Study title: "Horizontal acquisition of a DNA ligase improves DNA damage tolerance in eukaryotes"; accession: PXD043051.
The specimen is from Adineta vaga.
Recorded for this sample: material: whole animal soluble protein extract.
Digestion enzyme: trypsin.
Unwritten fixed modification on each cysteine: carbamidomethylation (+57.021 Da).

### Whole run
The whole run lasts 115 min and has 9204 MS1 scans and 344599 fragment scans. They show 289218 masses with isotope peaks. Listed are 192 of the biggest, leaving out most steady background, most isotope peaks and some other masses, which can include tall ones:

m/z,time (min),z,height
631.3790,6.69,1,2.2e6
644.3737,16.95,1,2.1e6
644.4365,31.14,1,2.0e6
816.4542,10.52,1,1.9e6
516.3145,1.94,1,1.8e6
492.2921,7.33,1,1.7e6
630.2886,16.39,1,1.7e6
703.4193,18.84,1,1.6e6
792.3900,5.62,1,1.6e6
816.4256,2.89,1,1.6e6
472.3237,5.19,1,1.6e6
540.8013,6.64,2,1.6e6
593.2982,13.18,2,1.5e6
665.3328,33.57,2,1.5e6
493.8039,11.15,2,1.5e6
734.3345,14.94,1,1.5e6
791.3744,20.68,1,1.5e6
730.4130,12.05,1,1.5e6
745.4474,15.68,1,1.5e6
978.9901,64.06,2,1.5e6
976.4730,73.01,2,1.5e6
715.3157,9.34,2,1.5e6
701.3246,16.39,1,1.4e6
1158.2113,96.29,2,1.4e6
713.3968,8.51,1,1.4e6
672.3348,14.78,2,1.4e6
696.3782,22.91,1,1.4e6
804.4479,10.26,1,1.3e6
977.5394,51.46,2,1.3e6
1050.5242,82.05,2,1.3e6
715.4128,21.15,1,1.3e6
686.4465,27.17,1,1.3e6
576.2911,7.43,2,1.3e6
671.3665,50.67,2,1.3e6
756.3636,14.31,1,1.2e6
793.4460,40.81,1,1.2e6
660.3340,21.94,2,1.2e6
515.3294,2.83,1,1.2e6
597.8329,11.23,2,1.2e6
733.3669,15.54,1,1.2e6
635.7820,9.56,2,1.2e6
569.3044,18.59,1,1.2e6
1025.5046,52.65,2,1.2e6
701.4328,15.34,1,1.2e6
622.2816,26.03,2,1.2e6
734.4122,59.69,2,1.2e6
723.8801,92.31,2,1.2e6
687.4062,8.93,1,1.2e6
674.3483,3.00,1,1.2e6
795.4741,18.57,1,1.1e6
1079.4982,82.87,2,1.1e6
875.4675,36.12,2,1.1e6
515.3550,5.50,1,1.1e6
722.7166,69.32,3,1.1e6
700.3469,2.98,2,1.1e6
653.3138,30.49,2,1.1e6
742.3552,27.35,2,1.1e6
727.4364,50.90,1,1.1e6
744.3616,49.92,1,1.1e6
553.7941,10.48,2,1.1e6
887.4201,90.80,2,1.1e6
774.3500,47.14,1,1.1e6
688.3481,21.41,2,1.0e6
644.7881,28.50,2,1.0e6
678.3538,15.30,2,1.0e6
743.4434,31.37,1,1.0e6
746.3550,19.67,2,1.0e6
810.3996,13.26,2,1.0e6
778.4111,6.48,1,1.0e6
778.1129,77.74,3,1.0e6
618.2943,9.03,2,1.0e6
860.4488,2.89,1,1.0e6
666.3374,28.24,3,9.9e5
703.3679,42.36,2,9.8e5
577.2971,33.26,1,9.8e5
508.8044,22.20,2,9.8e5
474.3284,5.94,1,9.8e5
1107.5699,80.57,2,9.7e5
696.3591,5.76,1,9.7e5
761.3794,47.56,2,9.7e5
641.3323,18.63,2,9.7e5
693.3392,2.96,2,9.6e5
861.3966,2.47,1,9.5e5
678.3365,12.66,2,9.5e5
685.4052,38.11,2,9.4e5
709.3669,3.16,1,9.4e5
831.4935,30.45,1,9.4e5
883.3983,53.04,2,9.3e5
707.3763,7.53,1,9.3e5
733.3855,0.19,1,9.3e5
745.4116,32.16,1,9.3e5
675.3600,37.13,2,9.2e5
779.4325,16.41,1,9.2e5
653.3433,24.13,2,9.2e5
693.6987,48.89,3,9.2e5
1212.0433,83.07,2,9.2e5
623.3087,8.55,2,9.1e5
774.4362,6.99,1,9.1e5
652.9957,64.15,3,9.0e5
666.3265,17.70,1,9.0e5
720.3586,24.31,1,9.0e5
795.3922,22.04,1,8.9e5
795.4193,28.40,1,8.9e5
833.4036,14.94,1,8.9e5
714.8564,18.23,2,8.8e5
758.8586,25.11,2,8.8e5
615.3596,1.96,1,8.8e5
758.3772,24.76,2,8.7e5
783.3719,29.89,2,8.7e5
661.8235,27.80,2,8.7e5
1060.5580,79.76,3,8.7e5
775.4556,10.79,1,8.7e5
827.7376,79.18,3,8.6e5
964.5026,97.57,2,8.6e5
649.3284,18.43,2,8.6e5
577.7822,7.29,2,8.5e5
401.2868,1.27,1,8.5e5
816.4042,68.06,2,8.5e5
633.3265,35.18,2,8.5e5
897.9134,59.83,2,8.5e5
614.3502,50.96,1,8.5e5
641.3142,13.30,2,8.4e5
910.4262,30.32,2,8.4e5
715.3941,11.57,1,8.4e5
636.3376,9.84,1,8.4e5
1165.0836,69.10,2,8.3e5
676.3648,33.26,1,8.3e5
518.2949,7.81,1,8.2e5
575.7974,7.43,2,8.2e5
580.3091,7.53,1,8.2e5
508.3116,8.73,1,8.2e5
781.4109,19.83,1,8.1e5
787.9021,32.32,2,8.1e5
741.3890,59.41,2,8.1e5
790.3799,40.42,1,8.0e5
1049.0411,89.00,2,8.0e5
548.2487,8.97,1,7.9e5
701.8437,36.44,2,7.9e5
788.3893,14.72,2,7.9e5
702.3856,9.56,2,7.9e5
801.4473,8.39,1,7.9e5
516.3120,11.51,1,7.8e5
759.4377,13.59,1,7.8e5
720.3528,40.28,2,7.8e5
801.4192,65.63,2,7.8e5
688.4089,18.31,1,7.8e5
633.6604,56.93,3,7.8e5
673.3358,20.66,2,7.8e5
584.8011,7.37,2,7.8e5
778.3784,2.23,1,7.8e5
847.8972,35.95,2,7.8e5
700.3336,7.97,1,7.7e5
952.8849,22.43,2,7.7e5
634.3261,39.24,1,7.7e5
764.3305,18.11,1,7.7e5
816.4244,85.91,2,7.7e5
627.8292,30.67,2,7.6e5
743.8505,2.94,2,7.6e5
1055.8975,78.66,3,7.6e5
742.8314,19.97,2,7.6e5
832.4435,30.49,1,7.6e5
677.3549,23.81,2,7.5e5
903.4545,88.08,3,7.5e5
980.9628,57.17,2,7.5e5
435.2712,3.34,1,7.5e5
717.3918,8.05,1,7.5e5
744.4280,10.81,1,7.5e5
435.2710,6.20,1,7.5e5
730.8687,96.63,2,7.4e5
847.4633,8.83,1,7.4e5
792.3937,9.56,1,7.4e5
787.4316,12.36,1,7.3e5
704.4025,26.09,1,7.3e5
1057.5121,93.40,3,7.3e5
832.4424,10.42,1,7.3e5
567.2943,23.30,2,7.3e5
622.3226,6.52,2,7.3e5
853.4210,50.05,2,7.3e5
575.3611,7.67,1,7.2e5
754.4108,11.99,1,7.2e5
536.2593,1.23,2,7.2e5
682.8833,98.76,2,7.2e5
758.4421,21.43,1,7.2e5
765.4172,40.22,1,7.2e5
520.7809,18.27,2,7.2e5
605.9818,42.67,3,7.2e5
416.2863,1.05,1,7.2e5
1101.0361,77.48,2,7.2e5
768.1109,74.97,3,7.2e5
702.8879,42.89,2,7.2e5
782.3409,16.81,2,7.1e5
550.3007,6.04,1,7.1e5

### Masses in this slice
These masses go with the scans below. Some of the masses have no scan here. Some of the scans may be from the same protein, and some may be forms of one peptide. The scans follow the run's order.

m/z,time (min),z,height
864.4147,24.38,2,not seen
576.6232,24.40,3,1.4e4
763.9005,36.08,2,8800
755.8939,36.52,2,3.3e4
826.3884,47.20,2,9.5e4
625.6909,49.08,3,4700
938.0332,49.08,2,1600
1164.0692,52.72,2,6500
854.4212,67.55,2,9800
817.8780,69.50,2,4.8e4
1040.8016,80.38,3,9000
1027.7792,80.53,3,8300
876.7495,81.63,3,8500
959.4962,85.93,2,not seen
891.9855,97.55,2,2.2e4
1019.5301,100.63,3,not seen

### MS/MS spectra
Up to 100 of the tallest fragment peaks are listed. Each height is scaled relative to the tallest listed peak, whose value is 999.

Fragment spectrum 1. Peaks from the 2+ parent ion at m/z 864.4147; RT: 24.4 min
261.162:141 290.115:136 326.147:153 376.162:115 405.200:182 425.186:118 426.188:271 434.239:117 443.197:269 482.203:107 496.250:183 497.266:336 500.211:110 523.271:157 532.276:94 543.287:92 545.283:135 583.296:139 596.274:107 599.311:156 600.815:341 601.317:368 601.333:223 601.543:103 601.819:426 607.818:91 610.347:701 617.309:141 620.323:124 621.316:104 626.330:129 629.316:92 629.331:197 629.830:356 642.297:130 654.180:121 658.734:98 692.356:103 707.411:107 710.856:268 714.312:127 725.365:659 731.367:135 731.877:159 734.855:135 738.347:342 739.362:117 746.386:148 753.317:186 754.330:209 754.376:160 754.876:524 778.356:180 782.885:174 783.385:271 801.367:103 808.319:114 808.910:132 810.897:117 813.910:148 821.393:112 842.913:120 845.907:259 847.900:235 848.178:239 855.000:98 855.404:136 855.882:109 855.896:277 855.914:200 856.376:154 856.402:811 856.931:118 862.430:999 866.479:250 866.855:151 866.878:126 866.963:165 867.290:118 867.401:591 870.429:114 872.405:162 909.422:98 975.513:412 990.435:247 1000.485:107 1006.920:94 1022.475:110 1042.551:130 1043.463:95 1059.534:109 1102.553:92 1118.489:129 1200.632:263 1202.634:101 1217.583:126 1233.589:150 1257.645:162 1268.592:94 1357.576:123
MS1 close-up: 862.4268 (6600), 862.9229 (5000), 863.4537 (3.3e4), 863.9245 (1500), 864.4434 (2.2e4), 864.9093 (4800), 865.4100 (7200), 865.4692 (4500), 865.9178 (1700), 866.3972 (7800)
Fragment ions: 290.115 is b3-H2O; 497.266 is y4; 543.287 is y9-H2O++; 600.815 is y10++; 601.317 is y10++ isotope; 601.819 is y10++ 2nd isotope; 610.347 is y5; 620.323 is y11-H2O++; 629.331 is y11++; 710.856 is y12++; 725.365 is y6; 753.317 is b7; 754.376 is y13++; 782.885 is y14++; 783.385 is y14++ isotope; 855.404 is precursor-H2O++; 855.896 is precursor-NH3++; 862.430 is y7; 975.513 is y8; 1118.489 is b10; 1200.632 is y10; 1257.645 is y11
Best candidate: YGSYGPQIHDLHNAR
Assignment confidence: almost certain
Could also be: none found

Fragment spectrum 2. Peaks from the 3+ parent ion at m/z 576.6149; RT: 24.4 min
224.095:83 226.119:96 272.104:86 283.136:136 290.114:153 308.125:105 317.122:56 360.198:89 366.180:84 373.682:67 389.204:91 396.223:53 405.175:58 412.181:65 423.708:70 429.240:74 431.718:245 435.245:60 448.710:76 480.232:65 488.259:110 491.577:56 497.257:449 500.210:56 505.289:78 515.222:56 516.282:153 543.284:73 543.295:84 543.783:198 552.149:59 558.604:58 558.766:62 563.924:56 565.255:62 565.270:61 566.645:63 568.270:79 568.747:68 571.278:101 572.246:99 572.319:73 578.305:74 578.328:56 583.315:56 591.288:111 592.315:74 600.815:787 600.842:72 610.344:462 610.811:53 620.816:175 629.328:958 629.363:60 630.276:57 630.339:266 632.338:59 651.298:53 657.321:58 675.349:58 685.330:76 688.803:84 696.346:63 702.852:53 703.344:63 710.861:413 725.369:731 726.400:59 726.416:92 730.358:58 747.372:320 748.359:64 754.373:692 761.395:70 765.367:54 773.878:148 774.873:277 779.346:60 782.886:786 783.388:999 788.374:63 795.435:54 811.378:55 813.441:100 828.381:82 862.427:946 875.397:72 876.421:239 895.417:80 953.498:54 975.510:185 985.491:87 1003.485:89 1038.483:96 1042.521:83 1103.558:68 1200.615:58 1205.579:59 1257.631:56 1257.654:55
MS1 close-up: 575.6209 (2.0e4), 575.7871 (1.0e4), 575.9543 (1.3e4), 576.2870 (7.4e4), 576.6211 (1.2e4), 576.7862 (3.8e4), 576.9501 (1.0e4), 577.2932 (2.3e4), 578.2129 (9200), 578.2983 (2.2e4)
The same neutral mass as scan 1, at another charge and at about the same time. The peaks in common include that scan's y8, y10, y10++, y11, y11++, y12++, y13++ and y14++.
Fragment ions: 226.119 is int(PQ); 290.114 is b3-H2O; 308.125 is b3; 360.198 is y3; 366.180 is int(IHD); 396.223 is int(GPQI); 405.175 is int(SYGP); 431.718 is y7++; 480.232 is y4-NH3; 488.259 is y8++; 497.257 is y4; 543.284 is y9-H2O++; 543.783 is y9-NH3++; 591.288 is int(PQIHD); 600.815 is y10++; 610.344 is y5; 620.816 is y11-NH3++; 629.328 is y11++; 710.861 is y12++; 725.369 is y6; 754.373 is y13++; 773.878 is y14-H2O++; 782.886 is y14++; 783.388 is y14++ isotope; 862.427 is y7; 975.510 is y8; 1103.558 is y9; 1200.615 is y10; 1257.654 is y11
Best candidate: YGSYGPQIHDLHNAR
Assignment confidence: almost certain
Could also be: none found

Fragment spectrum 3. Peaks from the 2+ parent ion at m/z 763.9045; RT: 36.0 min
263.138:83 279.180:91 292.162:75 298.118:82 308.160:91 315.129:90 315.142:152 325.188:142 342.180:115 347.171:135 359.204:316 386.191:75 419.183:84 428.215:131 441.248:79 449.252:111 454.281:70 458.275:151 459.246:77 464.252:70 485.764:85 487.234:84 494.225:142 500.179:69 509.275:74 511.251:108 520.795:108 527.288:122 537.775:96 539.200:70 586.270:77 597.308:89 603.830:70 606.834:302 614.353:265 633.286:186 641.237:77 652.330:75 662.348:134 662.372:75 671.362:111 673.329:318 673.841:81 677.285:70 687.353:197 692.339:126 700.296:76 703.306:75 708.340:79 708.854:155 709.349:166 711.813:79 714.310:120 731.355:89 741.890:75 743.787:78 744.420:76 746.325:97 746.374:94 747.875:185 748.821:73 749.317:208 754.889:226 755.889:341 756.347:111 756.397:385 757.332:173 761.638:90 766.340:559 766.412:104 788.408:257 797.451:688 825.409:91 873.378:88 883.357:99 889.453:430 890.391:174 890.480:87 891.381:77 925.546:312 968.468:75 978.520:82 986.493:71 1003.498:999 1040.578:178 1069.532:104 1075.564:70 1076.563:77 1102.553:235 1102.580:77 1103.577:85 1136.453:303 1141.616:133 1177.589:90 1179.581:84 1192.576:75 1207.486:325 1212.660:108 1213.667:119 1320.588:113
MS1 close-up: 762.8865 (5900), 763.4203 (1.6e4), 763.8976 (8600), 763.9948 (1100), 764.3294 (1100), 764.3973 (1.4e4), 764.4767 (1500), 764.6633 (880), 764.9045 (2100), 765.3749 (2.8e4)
Fragment ions: 298.118 is b2-NH3; 315.142 is b2; 342.180 is y3-NH3; 359.204 is y3; 441.248 is y4-NH3; 458.275 is y4; 487.234 is b4; 520.795 is y9++; 606.834 is y11++; 662.348 is y12-NH3++; 754.889 is precursor-H2O++; 797.451 is y7; 925.546 is y8; 1040.578 is y9; 1069.532 is b9; 1141.616 is y10; 1212.660 is y11; 1213.667 is y11 isotope
Best candidate: WQATDKPELVP[Oxidation]AR
Assignment confidence: more likely than not
Could also be: none found

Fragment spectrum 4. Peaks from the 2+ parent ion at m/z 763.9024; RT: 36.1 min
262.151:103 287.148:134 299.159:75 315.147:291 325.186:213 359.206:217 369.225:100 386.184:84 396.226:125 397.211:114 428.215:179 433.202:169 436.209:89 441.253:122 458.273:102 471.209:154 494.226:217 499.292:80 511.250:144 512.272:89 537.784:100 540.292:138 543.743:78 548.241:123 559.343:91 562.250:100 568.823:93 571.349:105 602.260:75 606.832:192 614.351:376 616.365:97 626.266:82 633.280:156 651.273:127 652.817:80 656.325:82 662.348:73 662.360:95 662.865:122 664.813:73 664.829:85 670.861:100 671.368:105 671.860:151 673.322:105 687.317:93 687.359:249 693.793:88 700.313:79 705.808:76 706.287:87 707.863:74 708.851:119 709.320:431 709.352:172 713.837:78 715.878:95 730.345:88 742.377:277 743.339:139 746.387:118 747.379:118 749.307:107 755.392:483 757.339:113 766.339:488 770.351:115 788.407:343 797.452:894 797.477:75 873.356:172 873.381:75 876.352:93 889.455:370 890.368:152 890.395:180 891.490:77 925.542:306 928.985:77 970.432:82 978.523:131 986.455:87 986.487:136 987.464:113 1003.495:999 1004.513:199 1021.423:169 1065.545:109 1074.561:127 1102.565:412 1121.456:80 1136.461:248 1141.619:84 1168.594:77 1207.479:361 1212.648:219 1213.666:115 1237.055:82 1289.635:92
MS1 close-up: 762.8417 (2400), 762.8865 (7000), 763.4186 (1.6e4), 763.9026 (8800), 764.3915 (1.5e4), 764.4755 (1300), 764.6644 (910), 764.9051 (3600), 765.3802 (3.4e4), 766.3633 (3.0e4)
Fragment ions: 287.148 is a2; 315.147 is b2; 359.206 is y3; 386.184 is b3; 441.253 is y4-NH3; 458.273 is y4; 512.272 is y9-NH3++; 571.349 is y5; 602.260 is b5; 606.832 is y11++; 662.348 is y12-NH3++; 670.861 is y12++; 671.368 is y12++ isotope; 730.345 is b6; 755.392 is precursor-NH3++; 797.452 is y7; 925.542 is y8; 1141.619 is y10; 1168.594 is b10; 1212.648 is y11
Best candidate: WQATDKPELVP[Oxidation]AR
Assignment confidence: more likely than not
Could also be: none found

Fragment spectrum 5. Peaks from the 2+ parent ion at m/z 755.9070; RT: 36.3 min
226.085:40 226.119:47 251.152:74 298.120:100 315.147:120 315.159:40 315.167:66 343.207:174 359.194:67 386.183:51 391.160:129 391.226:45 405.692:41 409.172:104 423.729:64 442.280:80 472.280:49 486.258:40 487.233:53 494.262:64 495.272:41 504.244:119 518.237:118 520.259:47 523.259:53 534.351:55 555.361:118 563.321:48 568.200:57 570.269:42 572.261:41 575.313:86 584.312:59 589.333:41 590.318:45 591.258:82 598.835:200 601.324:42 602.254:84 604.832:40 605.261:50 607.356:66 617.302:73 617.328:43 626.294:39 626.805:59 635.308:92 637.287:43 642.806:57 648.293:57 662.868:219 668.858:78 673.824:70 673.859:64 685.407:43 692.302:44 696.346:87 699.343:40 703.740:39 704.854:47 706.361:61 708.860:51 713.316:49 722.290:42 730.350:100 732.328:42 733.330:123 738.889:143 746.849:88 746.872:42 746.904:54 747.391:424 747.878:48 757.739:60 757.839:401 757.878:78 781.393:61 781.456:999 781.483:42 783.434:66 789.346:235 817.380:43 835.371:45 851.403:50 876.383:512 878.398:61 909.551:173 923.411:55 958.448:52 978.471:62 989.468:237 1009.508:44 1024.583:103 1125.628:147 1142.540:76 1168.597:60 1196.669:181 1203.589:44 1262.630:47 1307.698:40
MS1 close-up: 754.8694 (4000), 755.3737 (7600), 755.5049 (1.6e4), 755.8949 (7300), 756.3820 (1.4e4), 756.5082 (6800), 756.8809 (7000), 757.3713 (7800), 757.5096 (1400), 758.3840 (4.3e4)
Fragment ions: 298.120 is b2-NH3; 315.147 is b2; 343.207 is y3; 386.183 is b3; 391.226 is y7++; 405.692 is b7-NH3++; 442.280 is y4; 487.233 is b4; 555.361 is y5; 563.321 is y10++; 590.318 is y11-NH3++; 598.835 is y11++; 602.254 is b5; 662.868 is y12++; 668.858 is b12++; 713.316 is b6-NH3; 730.350 is b6; 746.904 is precursor-H2O++; 747.391 is precursor-NH3++; 781.456 is y7; 909.551 is y8; 1024.583 is y9; 1125.628 is y10; 1168.597 is b10; 1196.669 is y11; 1307.698 is y12-NH3
Best candidate: WQATDKPELVPAR
Assignment confidence: almost certain
Could also be: none found

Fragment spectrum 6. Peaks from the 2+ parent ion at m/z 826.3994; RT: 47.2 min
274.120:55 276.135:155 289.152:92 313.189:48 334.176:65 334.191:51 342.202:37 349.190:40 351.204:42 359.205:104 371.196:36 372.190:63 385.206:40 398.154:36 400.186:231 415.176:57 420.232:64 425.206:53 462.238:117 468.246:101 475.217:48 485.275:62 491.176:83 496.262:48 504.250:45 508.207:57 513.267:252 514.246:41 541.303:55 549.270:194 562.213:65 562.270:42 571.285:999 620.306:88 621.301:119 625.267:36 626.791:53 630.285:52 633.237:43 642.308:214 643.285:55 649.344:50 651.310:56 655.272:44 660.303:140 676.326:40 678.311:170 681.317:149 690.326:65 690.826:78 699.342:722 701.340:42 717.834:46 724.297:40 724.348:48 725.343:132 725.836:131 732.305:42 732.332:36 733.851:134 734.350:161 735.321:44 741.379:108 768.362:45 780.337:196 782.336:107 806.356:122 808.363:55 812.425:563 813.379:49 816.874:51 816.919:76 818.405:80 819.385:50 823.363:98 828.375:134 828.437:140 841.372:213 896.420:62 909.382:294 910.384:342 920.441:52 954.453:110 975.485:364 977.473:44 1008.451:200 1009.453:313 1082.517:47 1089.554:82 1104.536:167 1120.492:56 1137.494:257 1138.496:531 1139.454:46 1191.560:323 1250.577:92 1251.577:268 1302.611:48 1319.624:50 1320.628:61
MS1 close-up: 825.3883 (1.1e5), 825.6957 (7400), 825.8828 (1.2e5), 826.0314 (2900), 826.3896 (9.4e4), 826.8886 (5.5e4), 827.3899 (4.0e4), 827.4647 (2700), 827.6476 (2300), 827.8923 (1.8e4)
Fragment ions: none
Best candidate: not identified
Part of the spectrum fits: CGAAMALGLACAGTGNR, charge 2, m/z 825.88; its peaks: 491.176 is b5; 504.250 is y5; 562.213 is b6; 735.321 is y7; 806.356 is y8; 1089.554 is y11

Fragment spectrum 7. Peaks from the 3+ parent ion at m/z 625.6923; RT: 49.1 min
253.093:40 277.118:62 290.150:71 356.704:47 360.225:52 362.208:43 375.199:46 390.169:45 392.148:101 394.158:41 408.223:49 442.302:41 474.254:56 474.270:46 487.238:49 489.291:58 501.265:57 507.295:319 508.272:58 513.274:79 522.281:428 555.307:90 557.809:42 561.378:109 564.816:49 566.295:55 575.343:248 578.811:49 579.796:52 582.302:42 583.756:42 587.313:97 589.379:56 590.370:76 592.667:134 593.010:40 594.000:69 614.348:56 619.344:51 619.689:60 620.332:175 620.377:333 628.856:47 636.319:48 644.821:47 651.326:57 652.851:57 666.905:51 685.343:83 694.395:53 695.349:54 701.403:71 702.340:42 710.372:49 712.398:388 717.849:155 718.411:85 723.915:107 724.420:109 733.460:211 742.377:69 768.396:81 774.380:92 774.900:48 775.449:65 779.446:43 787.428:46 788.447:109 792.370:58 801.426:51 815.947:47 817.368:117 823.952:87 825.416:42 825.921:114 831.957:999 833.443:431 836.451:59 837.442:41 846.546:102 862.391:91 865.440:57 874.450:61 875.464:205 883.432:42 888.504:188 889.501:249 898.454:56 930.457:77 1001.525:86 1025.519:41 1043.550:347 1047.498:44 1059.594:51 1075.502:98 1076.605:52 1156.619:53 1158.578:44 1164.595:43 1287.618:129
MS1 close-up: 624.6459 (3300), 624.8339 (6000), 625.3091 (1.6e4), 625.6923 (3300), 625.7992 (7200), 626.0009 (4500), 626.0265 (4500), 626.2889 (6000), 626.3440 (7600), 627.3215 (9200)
Fragment ions: 360.225 is y3; 474.270 is int(IFNV); 507.295 is y4; 592.667 is y15+++; 619.344 is b11-H2O++; 619.689 is precursor-H2O+++; 620.377 is y5; 666.905 is y11++; 723.915 is y12++; 724.420 is y12++ isotope; 733.460 is y6; 779.446 is y13-H2O++; 788.447 is y13++; 831.957 is y14++; 846.546 is y7; 888.504 is y15++; 1076.605 is y9
Best candidate: VISENKKDDLLIFNVK
Assignment confidence: almost certain
Could also be: none found

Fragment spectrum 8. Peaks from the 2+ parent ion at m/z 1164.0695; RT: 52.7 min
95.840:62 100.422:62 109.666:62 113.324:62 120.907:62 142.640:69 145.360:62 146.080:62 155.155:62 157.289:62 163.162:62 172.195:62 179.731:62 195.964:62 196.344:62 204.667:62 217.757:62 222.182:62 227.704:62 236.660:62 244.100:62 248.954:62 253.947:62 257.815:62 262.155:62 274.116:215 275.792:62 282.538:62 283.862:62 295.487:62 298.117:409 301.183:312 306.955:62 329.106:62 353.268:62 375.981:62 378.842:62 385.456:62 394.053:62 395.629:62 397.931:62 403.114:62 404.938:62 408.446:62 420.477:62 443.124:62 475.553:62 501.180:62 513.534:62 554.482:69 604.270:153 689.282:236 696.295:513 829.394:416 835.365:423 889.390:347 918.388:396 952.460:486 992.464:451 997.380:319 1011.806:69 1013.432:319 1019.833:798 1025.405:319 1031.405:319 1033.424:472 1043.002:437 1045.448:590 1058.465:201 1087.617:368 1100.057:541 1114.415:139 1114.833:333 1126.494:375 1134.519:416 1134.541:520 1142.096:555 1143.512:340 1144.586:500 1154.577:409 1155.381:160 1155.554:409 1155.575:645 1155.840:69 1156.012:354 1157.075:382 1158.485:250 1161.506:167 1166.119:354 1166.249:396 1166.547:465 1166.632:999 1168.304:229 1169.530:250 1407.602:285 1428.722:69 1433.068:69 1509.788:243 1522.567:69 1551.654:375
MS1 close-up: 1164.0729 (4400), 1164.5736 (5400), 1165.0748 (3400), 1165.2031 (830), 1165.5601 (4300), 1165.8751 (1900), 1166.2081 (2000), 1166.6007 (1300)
Fragment ions: none
Best candidate: unknown

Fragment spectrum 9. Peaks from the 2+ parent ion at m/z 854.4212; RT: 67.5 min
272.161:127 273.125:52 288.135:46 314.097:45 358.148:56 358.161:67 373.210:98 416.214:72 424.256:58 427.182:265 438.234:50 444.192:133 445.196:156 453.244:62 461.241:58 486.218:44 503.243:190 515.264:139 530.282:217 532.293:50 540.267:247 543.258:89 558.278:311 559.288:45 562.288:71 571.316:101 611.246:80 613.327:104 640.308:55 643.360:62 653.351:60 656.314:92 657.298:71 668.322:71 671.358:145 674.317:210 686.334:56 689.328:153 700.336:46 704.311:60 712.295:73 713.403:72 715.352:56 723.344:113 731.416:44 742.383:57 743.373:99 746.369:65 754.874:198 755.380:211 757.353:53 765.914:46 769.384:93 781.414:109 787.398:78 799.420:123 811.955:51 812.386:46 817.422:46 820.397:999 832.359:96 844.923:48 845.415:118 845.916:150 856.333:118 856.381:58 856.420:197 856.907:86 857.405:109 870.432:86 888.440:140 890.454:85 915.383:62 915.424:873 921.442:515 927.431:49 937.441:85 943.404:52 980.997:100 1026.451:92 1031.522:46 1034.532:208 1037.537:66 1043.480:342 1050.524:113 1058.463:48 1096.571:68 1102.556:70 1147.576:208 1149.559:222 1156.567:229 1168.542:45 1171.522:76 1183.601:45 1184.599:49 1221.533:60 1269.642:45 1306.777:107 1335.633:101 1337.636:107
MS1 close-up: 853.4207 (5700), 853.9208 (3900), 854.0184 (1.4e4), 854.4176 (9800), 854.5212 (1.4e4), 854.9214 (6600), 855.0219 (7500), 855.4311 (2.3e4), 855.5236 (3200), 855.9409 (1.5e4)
Fragment ions: 272.161 is b3; 373.210 is b4; 543.258 is y4-NH3; 559.288 is b5; 656.314 is b6-H2O; 668.322 is y10++; 674.317 is b6; 723.344 is y5; 769.384 is b7-H2O; 787.398 is b7; 820.397 is y6; 845.415 is precursor-H2O++; 845.916 is precursor-NH3++; 870.432 is b8-H2O; 888.440 is b8; 921.442 is y7; 1034.532 is y8; 1149.559 is y9; 1335.633 is y10
Best candidate: TGLTWDLTPYEQQR
Assignment confidence: almost certain
Could also be: none found
Another precursor seems to contribute: ELNEYMQAAMESYK, charge 2, m/z 853.87; its peaks: 486.218 is b4; 927.431 is y8; 1058.463 is y9; 1221.533 is y10

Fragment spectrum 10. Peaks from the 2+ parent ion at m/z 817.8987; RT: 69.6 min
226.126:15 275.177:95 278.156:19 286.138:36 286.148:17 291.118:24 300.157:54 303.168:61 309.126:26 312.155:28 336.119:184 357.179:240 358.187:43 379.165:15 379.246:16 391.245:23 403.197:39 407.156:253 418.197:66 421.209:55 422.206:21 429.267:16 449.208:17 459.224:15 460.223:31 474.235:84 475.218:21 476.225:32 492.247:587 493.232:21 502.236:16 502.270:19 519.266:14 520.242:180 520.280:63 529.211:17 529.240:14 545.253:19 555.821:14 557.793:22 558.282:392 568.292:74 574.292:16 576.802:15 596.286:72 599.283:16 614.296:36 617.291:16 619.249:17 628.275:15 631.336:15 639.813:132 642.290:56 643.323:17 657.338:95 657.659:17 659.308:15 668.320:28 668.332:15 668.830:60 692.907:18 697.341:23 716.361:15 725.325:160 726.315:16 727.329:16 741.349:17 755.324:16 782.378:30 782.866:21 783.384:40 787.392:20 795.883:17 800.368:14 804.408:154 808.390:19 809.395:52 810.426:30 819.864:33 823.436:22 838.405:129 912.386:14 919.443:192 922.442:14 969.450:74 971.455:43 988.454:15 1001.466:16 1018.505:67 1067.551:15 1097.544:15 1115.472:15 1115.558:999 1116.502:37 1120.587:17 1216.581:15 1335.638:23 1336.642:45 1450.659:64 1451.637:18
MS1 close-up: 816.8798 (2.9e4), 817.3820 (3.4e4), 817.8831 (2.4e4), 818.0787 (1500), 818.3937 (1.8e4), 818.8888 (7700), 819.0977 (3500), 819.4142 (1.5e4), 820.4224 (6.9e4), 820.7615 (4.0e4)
Fragment ions: 278.156 is y2; 286.138 is int(LDG); 300.157 is b3; 312.155 is int(PVD); 336.119 is int(DGY); 357.179 is b4; 391.245 is y3; 459.224 is int(PVDF); 460.223 is y7++; 475.218 is int(YPVD); 492.247 is a5; 502.236 is b5-H2O; 502.270 is y4-H2O; 520.242 is b5; 520.280 is y4; 558.282 is y9++; 596.286 is int(PVDFH); 599.283 is b6-H2O; 617.291 is b6; 639.813 is y10++; 657.338 is y5; 659.308 is y11-H2O++; 668.320 is y11++; 716.361 is b7; 725.325 is int(PVDFHE); 782.378 is y13++; 787.392 is y6-NH3; 804.408 is y6; 809.395 is precursor-NH3++; 919.443 is y7; 1001.466 is y8-NH3; 1018.505 is y8; 1097.544 is y9-H2O; 1115.558 is y9; 1335.638 is y11; 1450.659 is y12
Best candidate: ALDGYPVDFHELMK
Assignment confidence: almost certain
Could also be: none found

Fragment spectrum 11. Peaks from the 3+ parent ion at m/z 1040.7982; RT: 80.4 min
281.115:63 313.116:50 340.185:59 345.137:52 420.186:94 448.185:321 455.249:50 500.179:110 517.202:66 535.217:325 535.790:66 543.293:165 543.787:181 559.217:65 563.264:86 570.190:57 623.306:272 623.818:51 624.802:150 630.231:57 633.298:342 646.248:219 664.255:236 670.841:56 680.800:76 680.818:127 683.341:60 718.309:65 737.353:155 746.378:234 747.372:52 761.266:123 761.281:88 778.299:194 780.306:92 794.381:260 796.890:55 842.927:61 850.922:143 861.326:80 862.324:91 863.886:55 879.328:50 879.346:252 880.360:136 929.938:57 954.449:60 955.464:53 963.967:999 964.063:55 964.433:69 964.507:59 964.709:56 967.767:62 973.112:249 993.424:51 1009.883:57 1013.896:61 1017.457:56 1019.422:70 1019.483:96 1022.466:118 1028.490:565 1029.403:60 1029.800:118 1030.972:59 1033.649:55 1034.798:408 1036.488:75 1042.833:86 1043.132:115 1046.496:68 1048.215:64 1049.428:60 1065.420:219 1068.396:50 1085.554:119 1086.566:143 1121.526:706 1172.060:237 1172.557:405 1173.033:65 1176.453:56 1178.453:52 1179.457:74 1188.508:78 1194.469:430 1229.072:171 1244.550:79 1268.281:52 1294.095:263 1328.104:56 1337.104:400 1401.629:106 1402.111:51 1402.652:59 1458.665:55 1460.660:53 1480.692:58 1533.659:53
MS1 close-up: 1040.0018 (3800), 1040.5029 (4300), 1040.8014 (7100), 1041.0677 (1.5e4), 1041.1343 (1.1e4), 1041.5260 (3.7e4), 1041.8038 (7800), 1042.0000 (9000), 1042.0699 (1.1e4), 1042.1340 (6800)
Fragment ions: 340.185 is int(PEI); 420.186 is a4; 448.185 is b4; 517.202 is b5-H2O; 535.217 is b5; 543.293 is y9++; 623.306 is y10++; 633.298 is y5; 646.248 is b6-H2O; 664.255 is b6; 680.818 is y11++; 737.353 is y12++; 746.378 is y6; 761.281 is b7-NH3; 778.299 is b7; 794.381 is y13++; 850.922 is y14++; 861.326 is b8-H2O; 862.324 is b8-NH3; 879.346 is b8; 955.464 is y16-NH3++; 963.967 is y16++; 1019.483 is y17-H2O++; 1028.490 is y17++; 1034.798 is precursor-H2O+++; 1065.420 is b9; 1085.554 is y9; 1086.566 is y9 isotope; 1121.526 is y18++; 1172.060 is y19++; 1172.557 is y19++ isotope; 1176.453 is b10-H2O; 1194.469 is b10; 1229.072 is y20++; 1328.104 is y22-H2O++; 1337.104 is y22++; 1401.629 is y23++; 1458.665 is y24++; 1533.659 is b13
Best candidate: GFNESENTWEPEINLDCPELIADYHK
Assignment confidence: almost certain
Could also be: none found

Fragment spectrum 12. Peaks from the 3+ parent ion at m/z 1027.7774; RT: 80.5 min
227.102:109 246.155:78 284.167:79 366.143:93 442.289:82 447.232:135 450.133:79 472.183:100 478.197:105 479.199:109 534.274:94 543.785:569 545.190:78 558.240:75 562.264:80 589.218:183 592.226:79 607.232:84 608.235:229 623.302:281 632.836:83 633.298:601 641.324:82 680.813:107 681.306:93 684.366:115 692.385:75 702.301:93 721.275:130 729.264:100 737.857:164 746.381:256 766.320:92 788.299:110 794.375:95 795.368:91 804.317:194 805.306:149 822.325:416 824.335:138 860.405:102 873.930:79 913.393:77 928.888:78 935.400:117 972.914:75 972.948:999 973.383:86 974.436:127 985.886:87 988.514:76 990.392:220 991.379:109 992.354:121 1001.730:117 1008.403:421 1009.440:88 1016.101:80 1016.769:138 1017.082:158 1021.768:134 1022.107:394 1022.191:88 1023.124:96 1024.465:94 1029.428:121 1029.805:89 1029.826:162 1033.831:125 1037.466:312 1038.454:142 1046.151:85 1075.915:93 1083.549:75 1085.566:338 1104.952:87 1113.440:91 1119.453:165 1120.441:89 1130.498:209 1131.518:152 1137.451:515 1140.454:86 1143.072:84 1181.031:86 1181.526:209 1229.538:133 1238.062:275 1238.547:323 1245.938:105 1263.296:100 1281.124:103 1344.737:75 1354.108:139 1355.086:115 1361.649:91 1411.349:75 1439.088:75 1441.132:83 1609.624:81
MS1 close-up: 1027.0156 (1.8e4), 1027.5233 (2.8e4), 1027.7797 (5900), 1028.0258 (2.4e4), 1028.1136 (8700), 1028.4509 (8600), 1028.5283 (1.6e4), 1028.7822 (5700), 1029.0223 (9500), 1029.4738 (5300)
Fragment ions: 227.102 is int(EP); 284.167 is y2; 447.232 is y3; 472.183 is int(PEMN); 478.197 is b5; 534.274 is y9-H2O++; 562.264 is y4; 589.218 is b6-H2O; 607.232 is b6; 623.302 is y10++; 633.298 is y5; 680.813 is y11++; 721.275 is b7; 746.381 is y6; 794.375 is y13++; 804.317 is b8-H2O; 805.306 is b8-NH3; 822.325 is b8; 972.948 is y16++; 988.514 is y8; 990.392 is b9-H2O; 991.379 is b9-NH3; 1008.403 is b9; 1021.768 is precursor-H2O+++; 1022.107 is precursor-NH3+++; 1037.466 is y17++; 1085.566 is y9; 1119.453 is b10-H2O; 1120.441 is b10-NH3; 1130.498 is y18++; 1137.451 is b10; 1181.031 is y19++; 1181.526 is y19++ isotope; 1229.538 is y20-NH3++; 1238.062 is y20++
Best candidate: GFGDTENTWEPEMNLDCPELIADYHK
Assignment confidence: almost certain
Could also be: none found

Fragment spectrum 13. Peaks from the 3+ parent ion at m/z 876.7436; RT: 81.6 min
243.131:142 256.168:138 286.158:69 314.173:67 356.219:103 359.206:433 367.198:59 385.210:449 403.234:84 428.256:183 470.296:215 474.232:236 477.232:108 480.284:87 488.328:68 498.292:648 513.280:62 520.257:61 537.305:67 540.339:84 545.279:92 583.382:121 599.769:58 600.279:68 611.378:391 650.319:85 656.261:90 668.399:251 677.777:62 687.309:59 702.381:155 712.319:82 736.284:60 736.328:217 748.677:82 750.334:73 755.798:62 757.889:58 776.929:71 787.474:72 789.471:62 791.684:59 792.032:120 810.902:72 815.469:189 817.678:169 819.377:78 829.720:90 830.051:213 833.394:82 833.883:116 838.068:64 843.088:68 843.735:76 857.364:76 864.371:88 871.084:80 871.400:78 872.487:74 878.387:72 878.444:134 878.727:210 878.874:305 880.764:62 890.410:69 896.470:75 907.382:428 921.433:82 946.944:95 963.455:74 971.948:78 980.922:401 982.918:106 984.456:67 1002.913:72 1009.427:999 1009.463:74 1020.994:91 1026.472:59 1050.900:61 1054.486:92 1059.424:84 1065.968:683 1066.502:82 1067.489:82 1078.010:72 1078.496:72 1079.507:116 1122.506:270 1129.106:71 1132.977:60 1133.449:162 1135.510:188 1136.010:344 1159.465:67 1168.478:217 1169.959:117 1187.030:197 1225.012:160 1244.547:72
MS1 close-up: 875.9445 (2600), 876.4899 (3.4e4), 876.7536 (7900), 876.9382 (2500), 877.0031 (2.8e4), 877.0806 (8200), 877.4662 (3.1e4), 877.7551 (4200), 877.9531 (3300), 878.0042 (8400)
Fragment ions: 256.168 is b3; 314.173 is int(ALE); 356.219 is int(LEL); 359.206 is y3; 367.198 is b4-H2O; 385.210 is b4; 470.296 is a5; 474.232 is y4; 480.284 is b5-H2O; 498.292 is b5; 583.382 is a6; 611.378 is b6; 668.399 is b7; 736.328 is y6; 750.334 is y12++; 787.474 is a8; 815.469 is b8; 833.394 is b15++; 872.487 is b9; 878.874 is y14++; 890.410 is b16++; 907.382 is y15++; 946.944 is b17++; 963.455 is y8; 980.922 is y16++; 1009.427 is y17++; 1065.968 is y18++; 1078.010 is b19++; 1122.506 is y19++; 1135.510 is b20++; 1136.010 is b20++ isotope; 1187.030 is y20++
Best candidate: AALELLGFGPCHHMMNIFDDPSR
Assignment confidence: almost certain
Could also be: none found

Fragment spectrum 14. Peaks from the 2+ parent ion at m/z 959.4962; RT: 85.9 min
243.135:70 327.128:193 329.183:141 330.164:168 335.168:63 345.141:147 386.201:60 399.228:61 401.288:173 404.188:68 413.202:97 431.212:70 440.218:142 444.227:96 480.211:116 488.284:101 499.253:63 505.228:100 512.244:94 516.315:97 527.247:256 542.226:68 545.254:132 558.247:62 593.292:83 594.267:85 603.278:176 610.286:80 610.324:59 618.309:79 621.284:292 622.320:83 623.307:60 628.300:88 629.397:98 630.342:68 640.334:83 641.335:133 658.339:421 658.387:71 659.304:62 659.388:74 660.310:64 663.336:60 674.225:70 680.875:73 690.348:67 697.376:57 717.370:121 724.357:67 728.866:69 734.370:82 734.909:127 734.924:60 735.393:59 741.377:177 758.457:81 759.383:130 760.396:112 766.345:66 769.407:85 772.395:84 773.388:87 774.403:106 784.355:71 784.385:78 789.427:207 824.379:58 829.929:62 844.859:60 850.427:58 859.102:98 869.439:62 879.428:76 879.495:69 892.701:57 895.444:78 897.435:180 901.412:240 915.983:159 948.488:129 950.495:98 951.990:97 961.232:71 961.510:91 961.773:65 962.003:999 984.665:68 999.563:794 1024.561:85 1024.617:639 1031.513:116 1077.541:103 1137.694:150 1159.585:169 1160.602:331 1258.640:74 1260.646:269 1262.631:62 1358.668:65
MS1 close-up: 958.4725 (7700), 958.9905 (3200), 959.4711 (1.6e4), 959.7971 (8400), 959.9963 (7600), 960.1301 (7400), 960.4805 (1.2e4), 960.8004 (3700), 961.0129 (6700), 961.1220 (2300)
Fragment ions: 327.128 is int(QSE-H2O); 329.183 is b3; 330.164 is int(SEL); 345.141 is int(QSE); 401.288 is y3; 431.212 is int(SELT); 516.315 is y4; 527.247 is b5-H2O; 545.254 is b5; 622.320 is y10-NH3++; 629.397 is y5; 630.342 is a6; 640.334 is b6-H2O; 658.339 is b6; 741.377 is b7-H2O; 759.383 is b7; 772.395 is y6-NH3; 789.427 is y6; 850.427 is y14-H2O++; 901.412 is b8-H2O; 915.983 is y15++; 950.495 is precursor-H2O++; 999.563 is y8; 1159.585 is y9; 1260.646 is y10
Best candidate: SLQSELTCPICLDLLR
Assignment confidence: almost certain
Could also be: none found

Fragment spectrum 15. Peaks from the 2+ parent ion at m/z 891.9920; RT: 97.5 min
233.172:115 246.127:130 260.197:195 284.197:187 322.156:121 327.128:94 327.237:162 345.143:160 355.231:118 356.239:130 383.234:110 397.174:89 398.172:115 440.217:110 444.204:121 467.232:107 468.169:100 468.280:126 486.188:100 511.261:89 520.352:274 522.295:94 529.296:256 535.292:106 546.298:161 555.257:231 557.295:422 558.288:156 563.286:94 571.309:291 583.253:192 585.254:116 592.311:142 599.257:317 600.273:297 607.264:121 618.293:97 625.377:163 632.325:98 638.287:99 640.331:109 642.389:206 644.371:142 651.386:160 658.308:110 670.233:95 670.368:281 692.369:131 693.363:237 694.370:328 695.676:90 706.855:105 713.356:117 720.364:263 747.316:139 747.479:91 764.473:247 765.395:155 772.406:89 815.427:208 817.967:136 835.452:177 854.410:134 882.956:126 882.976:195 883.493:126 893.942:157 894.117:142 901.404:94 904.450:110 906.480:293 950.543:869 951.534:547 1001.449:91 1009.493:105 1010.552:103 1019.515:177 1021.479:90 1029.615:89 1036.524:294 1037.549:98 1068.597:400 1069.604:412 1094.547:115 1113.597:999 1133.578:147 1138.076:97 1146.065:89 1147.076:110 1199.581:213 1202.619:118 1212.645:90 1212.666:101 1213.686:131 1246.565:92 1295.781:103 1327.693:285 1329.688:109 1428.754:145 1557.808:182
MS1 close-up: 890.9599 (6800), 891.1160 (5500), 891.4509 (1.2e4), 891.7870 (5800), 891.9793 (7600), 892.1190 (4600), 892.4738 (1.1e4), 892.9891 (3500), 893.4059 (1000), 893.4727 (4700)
Fragment ions: 260.197 is y2; 284.197 is b3; 327.237 is a4; 355.231 is b4; 520.352 is y4; 557.295 is y9++; 571.309 is b6; 651.386 is y5; 670.368 is b7; 764.473 is y6; 815.427 is b8-H2O; 835.452 is y15++; 882.976 is precursor-H2O++; 883.493 is precursor-NH3++; 950.543 is y8; 1019.515 is b10; 1113.597 is y9; 1212.666 is y10; 1327.693 is y11; 1428.754 is y12
Best candidate: ILGATDVYGELMFLIK
Assignment confidence: almost certain
Could also be: none found

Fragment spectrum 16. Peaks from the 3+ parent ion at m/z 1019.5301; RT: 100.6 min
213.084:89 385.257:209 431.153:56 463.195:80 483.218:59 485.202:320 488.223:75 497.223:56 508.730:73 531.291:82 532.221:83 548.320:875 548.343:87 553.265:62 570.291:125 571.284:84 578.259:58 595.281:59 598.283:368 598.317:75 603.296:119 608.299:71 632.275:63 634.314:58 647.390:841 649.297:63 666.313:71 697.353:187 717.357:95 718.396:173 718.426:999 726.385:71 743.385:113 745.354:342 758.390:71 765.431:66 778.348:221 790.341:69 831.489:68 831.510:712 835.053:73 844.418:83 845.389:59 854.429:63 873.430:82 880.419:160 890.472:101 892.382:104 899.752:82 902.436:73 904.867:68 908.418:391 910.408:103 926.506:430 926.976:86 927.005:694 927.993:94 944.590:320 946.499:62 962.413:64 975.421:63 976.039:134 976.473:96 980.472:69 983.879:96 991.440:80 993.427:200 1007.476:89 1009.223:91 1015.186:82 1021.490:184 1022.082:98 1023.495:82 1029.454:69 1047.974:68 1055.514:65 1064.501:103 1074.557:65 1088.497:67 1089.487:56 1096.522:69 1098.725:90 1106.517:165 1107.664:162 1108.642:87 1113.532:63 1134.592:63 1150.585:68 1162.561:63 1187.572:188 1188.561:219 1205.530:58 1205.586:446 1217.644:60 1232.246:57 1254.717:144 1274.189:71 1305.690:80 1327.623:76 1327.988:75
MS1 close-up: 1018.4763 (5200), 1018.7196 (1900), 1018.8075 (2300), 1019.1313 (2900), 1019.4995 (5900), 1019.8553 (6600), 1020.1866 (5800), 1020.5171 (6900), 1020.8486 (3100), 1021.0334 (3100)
Fragment ions: 385.257 is y3; 463.195 is b3; 485.202 is int(PTGND); 531.291 is y4-NH3; 532.221 is b4-H2O; 548.320 is y4; 598.283 is int(PTGNDI); 647.390 is y5; 649.297 is b5; 718.426 is y6; 778.348 is b6; 831.510 is y7; 892.382 is b7; 926.506 is y16++; 927.005 is y16++ isotope; 944.590 is y8; 975.421 is b8-H2O; 976.039 is y17++; 993.427 is b8; 1088.497 is b9-H2O; 1089.487 is b9-NH3; 1106.517 is b9; 1107.664 is y9; 1187.572 is b10-H2O; 1188.561 is b10-NH3; 1205.586 is b10; 1254.717 is y10
Best candidate: WFESVENTIVPTGNDIFYLIAVYPIR
Assignment confidence: almost certain
Could also be: none found

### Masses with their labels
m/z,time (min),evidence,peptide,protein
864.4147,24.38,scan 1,YGSYGPQIHDLHNAR,TPR repeat containing protein-like protein (B3G4D9)
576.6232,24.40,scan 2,YGSYGPQIHDLHNAR,TPR repeat containing protein-like protein (B3G4D9)
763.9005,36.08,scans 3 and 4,WQATDKPELVP[Oxidation]AR (uncertain),"Chromo domain-containing protein (A0A816FCJ5), if the peptide is right"
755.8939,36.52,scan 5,WQATDKPELVPAR,Chromo domain-containing protein (A0A816FCJ5)
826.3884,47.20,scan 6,not assigned,-
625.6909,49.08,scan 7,VISENKKDDLLIFNVK,TPR repeat containing protein-like protein (B3G4D9)
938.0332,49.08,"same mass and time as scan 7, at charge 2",VISENKKDDLLIFNVK,TPR repeat containing protein-like protein (B3G4D9)
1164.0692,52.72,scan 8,not assigned,-
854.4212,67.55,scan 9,TGLTWDLTPYEQQR,RING-type E3 ubiquitin transferase (A0A814RET1)
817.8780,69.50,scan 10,ALDGYPVDFHELMK,TPR repeat containing protein-like protein (B3G4D9)
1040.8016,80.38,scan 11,GFNESENTWEPEINLDCPELIADYHK,a variant or close relative of Chromo domain-containing protein (A0A816FCJ5)
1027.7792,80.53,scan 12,GFGDTENTWEPEMNLDCPELIADYHK,a variant or close relative of Chromo domain-containing protein (A0A816FCJ5)
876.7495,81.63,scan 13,AALELLGFGPCHHMMNIFDDPSR,TPR repeat containing protein-like protein (B3G4D9)
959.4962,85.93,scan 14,SLQSELTCPICLDLLR,RING-type E3 ubiquitin transferase (A0A814RET1)
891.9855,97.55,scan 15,ILGATDVYGELMFLIK,Chromo domain-containing protein (A0A816FCJ5)
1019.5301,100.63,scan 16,WFESVENTIVPTGNDIFYLIAVYPIR,TPR repeat containing protein-like protein (B3G4D9)

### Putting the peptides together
- Scans 1, 2, 7, 10, 13 and 16: 5 peptides of TPR repeat containing protein-like protein (B3G4D9, Adineta vaga). These scans cover residues 41-63, 70-83, 120-145 and 165-195 of its 254 residues.
- Scans 5, 11, 12 and 15: 4 peptides of Chromo domain-containing protein (EDS130_LOCUS2551, A0A816FCJ5, Adineta ricciae) or of its close relatives. Scans 3 and 4 may belong here too.
- Scans 9 and 14: 2 peptides of RING-type E3 ubiquitin transferase (EDS130_LOCUS21656, A0A814RET1, Adineta ricciae). These scans cover residues 29-42 and 59-74 of its 280 residues.